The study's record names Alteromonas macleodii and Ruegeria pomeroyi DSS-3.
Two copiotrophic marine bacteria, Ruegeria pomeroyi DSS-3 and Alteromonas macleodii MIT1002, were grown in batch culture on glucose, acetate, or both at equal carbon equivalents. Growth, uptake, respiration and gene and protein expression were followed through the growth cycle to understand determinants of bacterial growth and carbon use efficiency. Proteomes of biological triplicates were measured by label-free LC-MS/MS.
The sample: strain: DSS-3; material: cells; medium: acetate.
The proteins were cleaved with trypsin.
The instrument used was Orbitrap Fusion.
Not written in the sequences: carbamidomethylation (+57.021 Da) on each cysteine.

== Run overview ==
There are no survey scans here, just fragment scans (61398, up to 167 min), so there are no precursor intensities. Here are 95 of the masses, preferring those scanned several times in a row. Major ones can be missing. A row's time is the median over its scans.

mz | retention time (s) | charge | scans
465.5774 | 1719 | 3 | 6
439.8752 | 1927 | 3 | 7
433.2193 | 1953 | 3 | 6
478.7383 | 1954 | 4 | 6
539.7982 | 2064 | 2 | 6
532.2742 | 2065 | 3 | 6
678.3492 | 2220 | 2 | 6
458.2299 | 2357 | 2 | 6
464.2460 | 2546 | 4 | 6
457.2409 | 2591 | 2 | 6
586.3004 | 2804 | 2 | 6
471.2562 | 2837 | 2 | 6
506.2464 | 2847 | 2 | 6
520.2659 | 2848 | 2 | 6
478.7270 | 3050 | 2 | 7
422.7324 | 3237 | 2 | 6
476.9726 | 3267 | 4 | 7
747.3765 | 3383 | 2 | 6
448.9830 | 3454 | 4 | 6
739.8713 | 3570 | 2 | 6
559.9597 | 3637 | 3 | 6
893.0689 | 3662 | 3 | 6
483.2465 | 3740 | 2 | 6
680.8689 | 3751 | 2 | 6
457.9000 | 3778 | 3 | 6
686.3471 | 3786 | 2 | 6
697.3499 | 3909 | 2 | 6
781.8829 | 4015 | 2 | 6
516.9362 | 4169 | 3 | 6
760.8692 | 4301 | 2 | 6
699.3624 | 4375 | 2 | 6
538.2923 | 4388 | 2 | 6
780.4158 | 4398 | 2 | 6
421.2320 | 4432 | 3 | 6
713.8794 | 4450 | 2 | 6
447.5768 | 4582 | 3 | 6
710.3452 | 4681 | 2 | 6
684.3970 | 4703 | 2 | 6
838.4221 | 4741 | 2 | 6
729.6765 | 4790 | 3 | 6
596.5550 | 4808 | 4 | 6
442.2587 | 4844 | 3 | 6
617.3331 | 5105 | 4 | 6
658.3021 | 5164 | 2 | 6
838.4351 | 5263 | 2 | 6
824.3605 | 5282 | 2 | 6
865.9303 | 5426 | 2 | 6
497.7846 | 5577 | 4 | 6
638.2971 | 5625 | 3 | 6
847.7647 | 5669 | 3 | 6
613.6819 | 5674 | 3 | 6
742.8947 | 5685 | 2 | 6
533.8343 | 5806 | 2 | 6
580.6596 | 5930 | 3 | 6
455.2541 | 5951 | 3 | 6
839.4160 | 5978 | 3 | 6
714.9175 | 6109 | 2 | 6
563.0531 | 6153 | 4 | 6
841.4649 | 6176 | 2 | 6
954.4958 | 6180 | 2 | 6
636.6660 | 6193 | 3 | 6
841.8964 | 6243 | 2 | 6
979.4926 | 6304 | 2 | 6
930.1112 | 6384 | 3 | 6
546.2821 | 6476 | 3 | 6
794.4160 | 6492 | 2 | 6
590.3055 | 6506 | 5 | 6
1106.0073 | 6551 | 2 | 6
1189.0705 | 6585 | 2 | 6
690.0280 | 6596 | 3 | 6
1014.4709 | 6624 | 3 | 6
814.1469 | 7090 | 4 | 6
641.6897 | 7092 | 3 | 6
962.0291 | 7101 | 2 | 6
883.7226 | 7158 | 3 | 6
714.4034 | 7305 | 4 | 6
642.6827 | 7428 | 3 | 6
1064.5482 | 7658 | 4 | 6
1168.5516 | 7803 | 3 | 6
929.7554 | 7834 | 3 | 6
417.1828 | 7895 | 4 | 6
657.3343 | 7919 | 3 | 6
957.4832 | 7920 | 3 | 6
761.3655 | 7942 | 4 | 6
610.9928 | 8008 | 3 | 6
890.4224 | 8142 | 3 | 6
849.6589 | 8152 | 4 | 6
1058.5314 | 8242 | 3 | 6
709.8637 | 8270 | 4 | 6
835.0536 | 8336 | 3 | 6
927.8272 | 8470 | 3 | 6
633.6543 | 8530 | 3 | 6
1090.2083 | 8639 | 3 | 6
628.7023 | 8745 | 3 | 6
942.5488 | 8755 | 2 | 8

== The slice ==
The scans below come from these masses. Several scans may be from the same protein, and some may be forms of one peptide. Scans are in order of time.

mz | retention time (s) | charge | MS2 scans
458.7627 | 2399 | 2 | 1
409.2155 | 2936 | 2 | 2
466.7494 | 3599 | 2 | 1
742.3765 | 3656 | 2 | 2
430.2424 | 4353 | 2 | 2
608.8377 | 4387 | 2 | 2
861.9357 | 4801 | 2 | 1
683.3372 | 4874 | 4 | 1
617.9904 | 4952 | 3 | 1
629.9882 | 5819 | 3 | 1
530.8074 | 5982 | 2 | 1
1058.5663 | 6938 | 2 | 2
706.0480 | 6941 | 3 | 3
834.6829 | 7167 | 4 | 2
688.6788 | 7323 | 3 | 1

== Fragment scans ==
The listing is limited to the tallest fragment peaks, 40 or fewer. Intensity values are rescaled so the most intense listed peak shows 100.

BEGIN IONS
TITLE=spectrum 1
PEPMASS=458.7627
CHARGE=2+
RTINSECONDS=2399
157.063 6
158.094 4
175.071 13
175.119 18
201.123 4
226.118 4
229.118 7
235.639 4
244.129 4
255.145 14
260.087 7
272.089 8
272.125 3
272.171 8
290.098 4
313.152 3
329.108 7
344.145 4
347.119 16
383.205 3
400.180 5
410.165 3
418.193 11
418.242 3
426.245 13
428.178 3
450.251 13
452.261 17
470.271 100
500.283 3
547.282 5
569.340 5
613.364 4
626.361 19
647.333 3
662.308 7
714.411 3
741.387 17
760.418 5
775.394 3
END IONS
Annotated peaks:
- 175.119: y1+
- 647.333: y5+
- 760.418: y6+
- 500.283: b4+
- 613.364: b5+
- 158.094: y1-NH3+
- 450.251: precursor-NH3++
Hits:
1. RLETLER	0.90
Further peaks fit a co-eluting peptide: SSDGVPTPR, charge 2, m/z 458.23; its peaks: b2+ 175.071, y2+ 272.171, b3+ 290.098, b4+ 347.119, y4+ 470.271, y5+ 569.340, y6+ 626.361, y7+ 741.387

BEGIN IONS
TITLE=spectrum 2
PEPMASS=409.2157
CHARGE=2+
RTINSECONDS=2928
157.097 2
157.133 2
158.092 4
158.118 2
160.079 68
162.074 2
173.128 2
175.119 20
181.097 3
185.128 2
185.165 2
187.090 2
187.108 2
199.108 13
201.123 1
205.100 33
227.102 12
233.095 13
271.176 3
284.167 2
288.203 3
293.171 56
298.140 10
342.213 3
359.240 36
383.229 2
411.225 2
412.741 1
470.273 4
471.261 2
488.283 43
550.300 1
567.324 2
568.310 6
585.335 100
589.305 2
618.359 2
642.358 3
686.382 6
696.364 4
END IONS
Annotated peaks:
- 175.119: y1+
- 288.203: y2+
- 359.240: y3+
- 488.283: y4+
- 585.335: y5+
- 293.171: y5++
- 686.382: y6+
- 233.095: b2+
- 158.092: y1-NH3+
- 271.176: y2-NH3+
- 342.213: y3-NH3+
- 470.273: y4-H2O+
- 471.261: y4-NH3+
- 567.324: y5-H2O+
- 568.310: y5-NH3+
- 284.167: y5-H2O++
- 205.100: a2+
- 157.133: internal AL-CO
- 181.097: internal TP-H2O
- 185.128: internal AL
- 199.108: internal TP
- 227.102: internal PE
- 298.140: internal PEA
- 411.225: internal PEAL
Hits:
1. MTPEALR	0.99

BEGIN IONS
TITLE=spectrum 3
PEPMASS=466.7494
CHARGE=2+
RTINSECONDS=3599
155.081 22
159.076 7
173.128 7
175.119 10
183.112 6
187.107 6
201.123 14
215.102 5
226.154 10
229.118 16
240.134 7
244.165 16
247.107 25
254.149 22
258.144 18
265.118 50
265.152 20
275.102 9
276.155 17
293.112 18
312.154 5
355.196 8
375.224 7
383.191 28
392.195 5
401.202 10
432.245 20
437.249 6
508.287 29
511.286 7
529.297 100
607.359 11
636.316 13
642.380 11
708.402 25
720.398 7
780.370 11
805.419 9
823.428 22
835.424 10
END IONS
Annotated peaks: none
Hits: no confident match

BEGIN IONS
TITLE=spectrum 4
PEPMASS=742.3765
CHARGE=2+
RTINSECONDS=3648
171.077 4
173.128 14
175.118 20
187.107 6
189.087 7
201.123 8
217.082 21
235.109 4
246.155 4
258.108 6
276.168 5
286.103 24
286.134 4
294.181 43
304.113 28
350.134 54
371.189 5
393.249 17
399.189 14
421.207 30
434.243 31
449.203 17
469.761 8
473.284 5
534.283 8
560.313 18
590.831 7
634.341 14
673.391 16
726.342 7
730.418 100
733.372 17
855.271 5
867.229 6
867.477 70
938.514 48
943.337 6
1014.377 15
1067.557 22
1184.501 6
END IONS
Annotated peaks:
- 175.118: y1+
- 246.155: y2+
- 473.284: y4+
- 560.313: y5+
- 730.418: y7+
- 867.477: y8+
- 434.243: y8++
- 938.514: y9+
- 469.761: y9++
- 1067.557: y10+
- 534.283: y10++
- 634.341: y12++
- 217.082: b2+
- 304.113: b3+
- 286.103: b3-H2O+
- 399.189: b4-H2O+
- 189.087: a2+
- 733.372: precursor-H2O++
- 173.128: internal SL-CO
- 187.107: internal SV
- 201.123: internal SL
Hits:
1. SESLEAHGLSVQAR	0.99

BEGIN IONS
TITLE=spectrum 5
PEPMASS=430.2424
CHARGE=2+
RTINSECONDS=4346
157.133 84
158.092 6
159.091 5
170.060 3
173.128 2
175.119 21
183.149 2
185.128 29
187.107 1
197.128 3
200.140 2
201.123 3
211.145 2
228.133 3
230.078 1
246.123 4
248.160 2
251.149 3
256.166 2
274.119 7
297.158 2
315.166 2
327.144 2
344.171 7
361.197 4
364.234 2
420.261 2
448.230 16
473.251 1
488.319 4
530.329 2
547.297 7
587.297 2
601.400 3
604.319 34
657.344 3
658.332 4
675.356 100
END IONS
Annotated peaks:
- 175.119: y1+
- 361.197: y2+
- 448.230: y3+
- 547.297: y4+
- 604.319: y5+
- 675.356: y6+
- 185.128: b2+
- 256.166: b3+
- 158.092: y1-NH3+
- 344.171: y2-NH3+
- 587.297: y5-NH3+
- 657.344: y6-H2O+
- 658.332: y6-NH3+
- 157.133: a2+
- 187.107: internal VS
- 228.133: internal AGV
- 246.123: internal SW-CO
- 274.119: internal SW
- 315.166: internal AGVS
- 159.091: imm W
Hits:
1. AIAGVSWR	0.99

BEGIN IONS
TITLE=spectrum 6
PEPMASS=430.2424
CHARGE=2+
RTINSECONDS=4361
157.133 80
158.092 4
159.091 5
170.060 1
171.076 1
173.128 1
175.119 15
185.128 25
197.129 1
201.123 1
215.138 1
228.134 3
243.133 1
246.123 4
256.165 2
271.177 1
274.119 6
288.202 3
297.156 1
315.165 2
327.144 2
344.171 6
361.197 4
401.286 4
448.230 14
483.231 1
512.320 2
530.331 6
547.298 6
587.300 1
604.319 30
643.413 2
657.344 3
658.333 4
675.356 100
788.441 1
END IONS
The same precursor as scan 5 and at about the same time. Shared peaks include that scan's b2+, b3+, y1+, y2+, y3+, y4+, y5+ and y6+.
Annotated peaks:
- 175.119: y1+
- 361.197: y2+
- 448.230: y3+
- 547.298: y4+
- 604.319: y5+
- 675.356: y6+
- 788.441: y7+
- 185.128: b2+
- 256.165: b3+
- 158.092: y1-NH3+
- 344.171: y2-NH3+
- 657.344: y6-H2O+
- 658.333: y6-NH3+
- 157.133: a2+
- 228.134: internal AGV
- 246.123: internal SW-CO
- 274.119: internal SW
- 315.165: internal AGVS
- 159.091: imm W
Hits:
1. AIAGVSWR	0.99

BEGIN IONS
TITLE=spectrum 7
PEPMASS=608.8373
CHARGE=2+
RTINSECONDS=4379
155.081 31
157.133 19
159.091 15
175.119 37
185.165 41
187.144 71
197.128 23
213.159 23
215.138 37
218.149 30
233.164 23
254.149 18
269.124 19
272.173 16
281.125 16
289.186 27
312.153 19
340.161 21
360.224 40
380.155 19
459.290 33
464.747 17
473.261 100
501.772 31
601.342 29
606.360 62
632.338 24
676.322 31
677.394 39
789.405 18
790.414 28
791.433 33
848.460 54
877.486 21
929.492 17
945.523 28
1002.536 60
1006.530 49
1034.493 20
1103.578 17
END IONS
Annotated peaks:
- 218.149: y2+
- 289.186: y3+
- 360.224: y4+
- 459.290: y5+
- 606.360: y6+
- 677.394: y7+
- 791.433: y8+
- 848.460: y9+
- 945.523: y10+
- 473.261: y10++
- 1002.536: y11+
- 501.772: y11++
- 1103.578: y12+
- 215.138: b2+
- 464.747: y10-NH3++
- 197.128: b2-H2O+
- 254.149: b3-H2O+
- 187.144: a2+
- 155.081: internal GP
- 269.124: internal PGN
- 340.161: internal PGNA
Hits:
1. ITGPGNAFVAAAK	0.99

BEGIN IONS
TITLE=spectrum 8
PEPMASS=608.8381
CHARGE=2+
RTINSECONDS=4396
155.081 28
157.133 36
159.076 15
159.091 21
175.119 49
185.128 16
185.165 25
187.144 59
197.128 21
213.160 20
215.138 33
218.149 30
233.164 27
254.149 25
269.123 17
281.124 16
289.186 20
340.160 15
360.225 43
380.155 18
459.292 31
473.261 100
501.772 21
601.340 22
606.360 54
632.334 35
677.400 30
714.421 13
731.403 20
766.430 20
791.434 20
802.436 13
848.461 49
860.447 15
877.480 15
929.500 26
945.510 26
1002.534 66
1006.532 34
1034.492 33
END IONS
The same precursor as scan 7 and at about the same time. Recurring here: that scan's y6+, y7+, y8+, y9+, y10+, y10++, y11+ and y11++.
Annotated peaks:
- 218.149: y2+
- 289.186: y3+
- 360.225: y4+
- 459.292: y5+
- 606.360: y6+
- 677.400: y7+
- 791.434: y8+
- 848.461: y9+
- 945.510: y10+
- 473.261: y10++
- 1002.534: y11+
- 501.772: y11++
- 215.138: b2+
- 197.128: b2-H2O+
- 254.149: b3-H2O+
- 187.144: a2+
- 155.081: internal GP
- 159.076: internal TG
- 269.123: internal PGN
- 340.160: internal PGNA
Hits:
1. ITGPGNAFVAAAK	0.99

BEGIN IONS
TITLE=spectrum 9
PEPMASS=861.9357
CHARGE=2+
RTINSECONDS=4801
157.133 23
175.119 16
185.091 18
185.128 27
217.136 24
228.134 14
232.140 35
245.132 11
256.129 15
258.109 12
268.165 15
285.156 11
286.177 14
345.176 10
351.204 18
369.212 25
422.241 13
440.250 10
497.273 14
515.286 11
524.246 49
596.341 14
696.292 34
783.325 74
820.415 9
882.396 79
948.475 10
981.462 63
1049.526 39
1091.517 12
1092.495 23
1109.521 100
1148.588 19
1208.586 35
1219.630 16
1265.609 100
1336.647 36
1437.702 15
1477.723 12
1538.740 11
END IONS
Annotated peaks:
- 175.119: y1+
- 232.140: y2+
- 524.246: y4+
- 696.292: y6+
- 783.325: y7+
- 882.396: y8+
- 981.462: y9+
- 1109.521: y10+
- 1208.586: y11+
- 1265.609: y12+
- 1336.647: y13+
- 1437.702: y14+
- 1538.740: y15+
- 185.128: b2+
- 286.177: b3+
- 515.286: b6+
- 1091.517: y10-H2O+
- 1092.495: y10-NH3+
- 268.165: b3-H2O+
- 369.212: b4-H2O+
- 440.250: b5-H2O+
- 497.273: b6-H2O+
- 596.341: b7-H2O+
- 157.133: a2+
- 228.134: internal VQ
- 285.156: internal GVQ
Hits:
1. ALTTAGVQVVSGDYEGR	0.99
Further peaks fit a co-eluting peptide: MLAGEAVTQETSGLSAR, charge 2, m/z 860.93; its peaks: b2+ 245.132, y8+ 820.415, y9+ 948.475, y10+ 1049.526, y11+ 1148.588, y12+ 1219.630

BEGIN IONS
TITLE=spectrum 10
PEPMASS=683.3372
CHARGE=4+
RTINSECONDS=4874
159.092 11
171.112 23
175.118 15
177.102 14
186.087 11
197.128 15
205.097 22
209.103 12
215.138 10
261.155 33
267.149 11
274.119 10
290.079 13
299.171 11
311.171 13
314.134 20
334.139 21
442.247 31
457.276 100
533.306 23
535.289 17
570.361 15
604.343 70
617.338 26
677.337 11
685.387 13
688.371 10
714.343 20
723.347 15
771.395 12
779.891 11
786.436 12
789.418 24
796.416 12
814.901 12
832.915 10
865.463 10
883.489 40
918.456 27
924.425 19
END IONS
Annotated peaks:
- 261.155: y2+
- 457.276: y4+
- 570.361: y5+
- 685.387: y6+
- 786.436: y7+
- 883.489: y8+
- 442.247: y8++
- 171.112: b2+
- 299.171: b3+
- 723.347: b14++
- 779.891: b15++
- 924.425: b17++
- 714.343: b14-H2O++
- 186.087: internal GQ
- 197.128: internal PV
- 215.138: internal TI
- 290.079: internal CE
- 311.171: internal PVN
- 314.134: internal PTD
- 159.092: imm W
Hits:
1. LGQSSPWLHHSGGTICEPTDIPVNK	0.90
Further peaks fit a co-eluting peptide: GFEIETAGSVAAGR, charge 2, m/z 682.84; its peaks: y1+ 175.118, b2+ 205.097, b3+ 334.139, y7+ 617.338, y8+ 688.371, y9+ 789.418

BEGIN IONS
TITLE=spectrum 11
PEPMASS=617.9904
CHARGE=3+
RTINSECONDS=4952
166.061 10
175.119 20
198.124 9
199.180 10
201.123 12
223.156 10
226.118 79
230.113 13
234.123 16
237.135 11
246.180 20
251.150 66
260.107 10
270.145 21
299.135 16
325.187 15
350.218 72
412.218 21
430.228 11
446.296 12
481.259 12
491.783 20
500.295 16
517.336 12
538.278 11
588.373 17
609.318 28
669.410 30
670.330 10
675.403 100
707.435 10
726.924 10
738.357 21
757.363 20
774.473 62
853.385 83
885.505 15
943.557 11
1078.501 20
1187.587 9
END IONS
Annotated peaks:
- 246.180: y2+
- 446.296: y4+
- 517.336: y5+
- 588.373: y6+
- 675.403: y7+
- 774.473: y8+
- 500.295: y10++
- 251.150: b2+
- 350.218: b3+
- 481.259: b4+
- 538.278: b5+
- 609.318: b6+
- 738.357: b7+
- 853.385: b8+
- 1078.501: b10+
- 885.505: y9-NH3+
- 491.783: y10-NH3++
- 223.156: a2+
- 198.124: internal PQ-CO
- 201.123: internal SI
- 226.118: internal PQ
- 230.113: internal SAA
- 237.135: internal HV
- 260.107: internal MGA
- 325.187: internal PQV
- 412.218: internal PQVS
Hits:
1. LHVMGAEDPQVSAASIVK	0.99

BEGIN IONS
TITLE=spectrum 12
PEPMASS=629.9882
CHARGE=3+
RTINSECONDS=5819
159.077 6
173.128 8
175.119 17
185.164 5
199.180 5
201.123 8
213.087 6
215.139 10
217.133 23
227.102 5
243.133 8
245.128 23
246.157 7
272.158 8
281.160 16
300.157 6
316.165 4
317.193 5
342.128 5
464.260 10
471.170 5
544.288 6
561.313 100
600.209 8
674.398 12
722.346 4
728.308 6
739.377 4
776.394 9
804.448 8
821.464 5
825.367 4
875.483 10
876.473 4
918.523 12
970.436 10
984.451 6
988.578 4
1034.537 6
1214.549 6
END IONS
Annotated peaks:
- 175.119: y1+
- 246.157: y2+
- 317.193: y3+
- 464.260: y4+
- 561.313: y5+
- 281.160: y5++
- 674.398: y6+
- 821.464: y7+
- 918.523: y8+
- 243.133: b2+
- 970.436: b8+
- 1214.549: b10+
- 544.288: y5-NH3+
- 804.448: y7-NH3+
- 215.139: a2+
- 213.087: internal PD
- 217.133: internal PF-CO
- 227.102: internal EP
- 245.128: internal PF
- 316.165: internal PFA
- 342.128: internal PDE
- 471.170: internal PDEE
Hits:
1. IEKPDEEEPFIPFAAR	0.99

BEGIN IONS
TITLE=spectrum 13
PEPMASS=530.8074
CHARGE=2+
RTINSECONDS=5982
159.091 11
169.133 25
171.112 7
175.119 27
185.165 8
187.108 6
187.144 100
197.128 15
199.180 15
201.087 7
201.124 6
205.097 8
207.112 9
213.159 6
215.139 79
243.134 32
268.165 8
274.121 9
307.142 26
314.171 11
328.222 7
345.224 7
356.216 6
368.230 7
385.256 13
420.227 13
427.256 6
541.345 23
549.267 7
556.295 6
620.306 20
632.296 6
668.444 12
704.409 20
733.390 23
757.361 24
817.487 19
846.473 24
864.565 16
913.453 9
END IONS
Annotated peaks:
- 307.142: y2+
- 420.227: y3+
- 549.267: y4+
- 620.306: y5+
- 733.390: y6+
- 846.473: y7+
- 215.139: b2+
- 328.222: b3+
- 197.128: b2-H2O+
- 187.144: a2+
- 201.087: internal AE
- 274.121: internal LC
- 314.171: internal LAE
- 427.256: internal LLAE
Hits:
1. TLLLAELCK	0.99
Further peaks fit a co-eluting peptide: LELYGVPIR, charge 2, m/z 530.31; its peaks: y1+ 175.119, b2+ 243.134, b3+ 356.216, y3+ 385.256, y5+ 541.345, y6+ 704.409, y7+ 817.487

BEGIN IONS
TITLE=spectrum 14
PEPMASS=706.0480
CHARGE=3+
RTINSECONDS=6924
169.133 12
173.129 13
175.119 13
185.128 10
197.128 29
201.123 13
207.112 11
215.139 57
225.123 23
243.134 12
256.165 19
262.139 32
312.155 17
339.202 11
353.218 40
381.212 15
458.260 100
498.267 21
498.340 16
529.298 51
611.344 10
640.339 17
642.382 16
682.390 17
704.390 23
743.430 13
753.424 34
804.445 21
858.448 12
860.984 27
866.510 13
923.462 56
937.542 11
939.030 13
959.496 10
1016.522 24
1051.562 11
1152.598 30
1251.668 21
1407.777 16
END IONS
Annotated peaks:
- 262.139: y2+
- 458.260: y4+
- 529.298: y5+
- 642.382: y6+
- 743.430: y7+
- 858.448: y8+
- 959.496: y9+
- 1016.522: y10+
- 498.267: b6+
- 611.344: b7+
- 682.390: b8+
- 753.424: b9+
- 866.510: b10+
- 937.542: b11+
- 169.133: internal PV-CO
- 185.128: internal AI
- 197.128: internal PV
- 215.139: internal TI
- 256.165: internal AIA
- 312.155: internal PVD
Hits:
1. IGGAQAIAALAYGTDTIAPVDK	0.99

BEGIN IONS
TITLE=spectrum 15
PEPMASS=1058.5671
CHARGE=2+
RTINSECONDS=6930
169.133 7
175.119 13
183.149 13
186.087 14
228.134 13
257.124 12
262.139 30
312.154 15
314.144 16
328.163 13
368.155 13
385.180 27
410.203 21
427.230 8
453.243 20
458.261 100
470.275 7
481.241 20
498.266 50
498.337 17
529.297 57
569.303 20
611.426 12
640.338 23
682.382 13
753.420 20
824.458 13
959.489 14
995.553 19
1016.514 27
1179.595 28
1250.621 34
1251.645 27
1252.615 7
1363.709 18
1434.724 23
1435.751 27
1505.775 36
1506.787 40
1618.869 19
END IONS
Same neutral mass as scan 14, in a different charge state and at about the same time. The peaks in common include that scan's b6+, b8+, b9+, y2+, y4+, y5+, y9+ and y10+.
Annotated peaks:
- 262.139: y2+
- 458.261: y4+
- 529.297: y5+
- 959.489: y9+
- 1016.514: y10+
- 1179.595: y11+
- 1250.621: y12+
- 1363.709: y13+
- 1434.724: y14+
- 1505.775: y15+
- 1618.869: y16+
- 228.134: b3+
- 427.230: b5+
- 498.266: b6+
- 682.382: b8+
- 753.420: b9+
- 410.203: b5-NH3+
- 481.241: b6-NH3+
- 186.087: internal GGA
- 257.124: internal GAQ
- 312.154: internal PVD
- 314.144: internal GGAQ
- 328.163: internal GAQA
- 1506.787: y15+ 13C
Hits:
1. IGGAQAIAALAYGTDTIAPVDK	0.99

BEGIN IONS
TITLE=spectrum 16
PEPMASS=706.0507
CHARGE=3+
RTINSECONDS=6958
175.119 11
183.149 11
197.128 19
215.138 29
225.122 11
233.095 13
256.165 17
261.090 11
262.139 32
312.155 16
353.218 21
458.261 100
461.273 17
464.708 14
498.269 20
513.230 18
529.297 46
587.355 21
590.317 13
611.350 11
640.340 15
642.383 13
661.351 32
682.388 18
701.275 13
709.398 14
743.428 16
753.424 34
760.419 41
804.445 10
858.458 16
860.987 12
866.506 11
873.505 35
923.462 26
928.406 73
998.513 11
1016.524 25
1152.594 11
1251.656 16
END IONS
The same precursor as scan 14. Shared peaks include scan 14's b10+, y2+, y4+, y5+, y6+, y7+, y8+ and y10+.
Annotated peaks:
- 262.139: y2+
- 458.261: y4+
- 529.297: y5+
- 642.383: y6+
- 743.428: y7+
- 858.458: y8+
- 1016.524: y10+
- 498.269: b6+
- 611.350: b7+
- 682.388: b8+
- 753.424: b9+
- 866.506: b10+
- 998.513: y10-H2O+
- 256.165: internal AIA
- 312.155: internal PVD
Hits:
1. IGGAQAIAALAYGTDTIAPVDK	0.90

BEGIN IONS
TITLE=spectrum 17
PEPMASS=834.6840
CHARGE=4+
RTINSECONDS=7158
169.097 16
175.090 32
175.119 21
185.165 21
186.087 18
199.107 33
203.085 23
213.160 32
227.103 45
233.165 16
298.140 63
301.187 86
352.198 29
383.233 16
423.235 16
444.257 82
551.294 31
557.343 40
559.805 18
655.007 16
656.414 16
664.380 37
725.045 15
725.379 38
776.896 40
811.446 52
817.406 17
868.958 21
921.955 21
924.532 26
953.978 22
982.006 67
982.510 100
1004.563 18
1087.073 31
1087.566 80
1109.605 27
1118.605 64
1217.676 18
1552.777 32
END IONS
Annotated peaks:
- 175.119: y1+
- 444.257: y4+
- 557.343: y5+
- 656.414: y6+
- 1004.563: y9+
- 1118.605: y11+
- 559.805: y11++
- 1217.676: y12+
- 1552.777: y15+
- 776.896: y15++
- 868.958: y17++
- 982.006: y19++
- 655.007: y19+++
- 352.198: b3+
- 423.235: b4+
- 551.294: b6+
- 664.380: b7+
- 811.446: b8+
- 924.532: b9+
- 1109.605: b11+
- 185.165: internal VL-CO
- 186.087: internal GQ
- 199.107: internal TP
- 213.160: internal VL
- 227.103: internal PE
- 298.140: internal PEA
- 982.510: y19++ 13C
Hits:
1. TIHAGAIFLGQYTPEAIGDYVGGPNHVLPTAR	0.99

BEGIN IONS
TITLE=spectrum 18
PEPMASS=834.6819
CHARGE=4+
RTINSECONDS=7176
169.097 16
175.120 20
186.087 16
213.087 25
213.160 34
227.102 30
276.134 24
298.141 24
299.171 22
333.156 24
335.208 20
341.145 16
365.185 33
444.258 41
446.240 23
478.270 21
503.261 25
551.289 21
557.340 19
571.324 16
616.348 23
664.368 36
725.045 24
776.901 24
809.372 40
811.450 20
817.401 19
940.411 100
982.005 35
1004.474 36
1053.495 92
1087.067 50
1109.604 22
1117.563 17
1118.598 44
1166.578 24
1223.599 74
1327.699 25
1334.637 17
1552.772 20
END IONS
Same precursor as scan 17 and at about the same time. The peaks in common include scan 17's b11+, y1+, y4+, y5+, y11+, y15+, y15++ and y19++.
Annotated peaks:
- 175.120: y1+
- 444.258: y4+
- 557.340: y5+
- 1118.598: y11+
- 1552.772: y15+
- 776.901: y15++
- 982.005: y19++
- 551.289: b6+
- 664.368: b7+
- 811.450: b8+
- 1109.604: b11+
- 1166.578: b23++
- 298.141: internal PEA
- 299.171: internal LGQ
Hits:
1. TIHAGAIFLGQYTPEAIGDYVGGPNHVLPTAR	0.90
Further peaks fit a co-eluting peptide: IGFQGLIMTDDISMK, charge 2, m/z 834.92; its peaks: y3+ 365.185, b4+ 446.240, y4+ 478.270, b5+ 503.261, b6+ 616.348, y7+ 809.372, y8+ 940.411, y9+ 1053.495, y11+ 1223.599

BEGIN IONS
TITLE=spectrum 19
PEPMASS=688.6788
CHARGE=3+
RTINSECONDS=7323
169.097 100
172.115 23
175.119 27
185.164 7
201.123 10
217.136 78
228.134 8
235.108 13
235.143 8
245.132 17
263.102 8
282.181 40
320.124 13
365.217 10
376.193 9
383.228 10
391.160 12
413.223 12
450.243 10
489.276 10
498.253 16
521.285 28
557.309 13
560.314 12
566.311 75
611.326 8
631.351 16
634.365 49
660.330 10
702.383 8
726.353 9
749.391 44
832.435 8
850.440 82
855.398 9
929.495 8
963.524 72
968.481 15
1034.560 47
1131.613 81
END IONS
Annotated peaks:
- 175.119: y1+
- 376.193: y3+
- 489.276: y4+
- 560.314: y5+
- 631.351: y6+
- 702.383: y7+
- 263.102: b2+
- 320.124: b3+
- 391.160: b4+
- 235.108: a2+
Hits:
1. DFGAVITVSDLDEAAALSNR	0.90

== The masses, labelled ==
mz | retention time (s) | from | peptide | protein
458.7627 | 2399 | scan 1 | RLETLER | hisD
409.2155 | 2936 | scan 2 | MTPEALR | hisD
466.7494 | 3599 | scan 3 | unknown | -
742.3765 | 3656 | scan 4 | SESLEAHGLSVQAR | hisD
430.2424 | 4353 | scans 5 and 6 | AIAGVSWR | hisD
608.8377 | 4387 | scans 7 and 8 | ITGPGNAFVAAAK | hisD
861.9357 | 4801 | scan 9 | ALTTAGVQVVSGDYEGR | Helicase, ATP-dependent, putative (Q5LXF3)
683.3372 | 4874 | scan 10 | LGQSSPWLHHSGGTICEPTDIPVNK | Methyltransferase (Q5LWW8)
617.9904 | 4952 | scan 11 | LHVMGAEDPQVSAASIVK | Helicase, ATP-dependent, putative (Q5LXF3)
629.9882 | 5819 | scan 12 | IEKPDEEEPFIPFAAR | Helicase, ATP-dependent, putative (Q5LXF3)
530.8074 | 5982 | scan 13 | TLLLAELCK | Helicase, ATP-dependent, putative (Q5LXF3)
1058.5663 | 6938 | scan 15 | IGGAQAIAALAYGTDTIAPVDK | hisD
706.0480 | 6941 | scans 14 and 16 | IGGAQAIAALAYGTDTIAPVDK | hisD
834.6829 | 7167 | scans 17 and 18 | TIHAGAIFLGQYTPEAIGDYVGGPNHVLPTAR | hisD
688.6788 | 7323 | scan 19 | DFGAVITVSDLDEAAALSNR | hisD

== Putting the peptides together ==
- Scans 1, 2, 4, 5, 6, 7, 8, 14, 15, 16, 17, 18 and 19: 8 peptides of Histidinol dehydrogenase (hisD, Q5LL27). These scans cover residues 187-221, 288-294, 296-323, 343-374, 396-402 and 414-427 of its 433 residues.
- Scans 9, 11, 12 and 13: 4 peptides of Helicase, ATP-dependent, putative (SPO0373, Q5LXF3). These scans cover residues 12-37 and 334-367 of its 465 residues.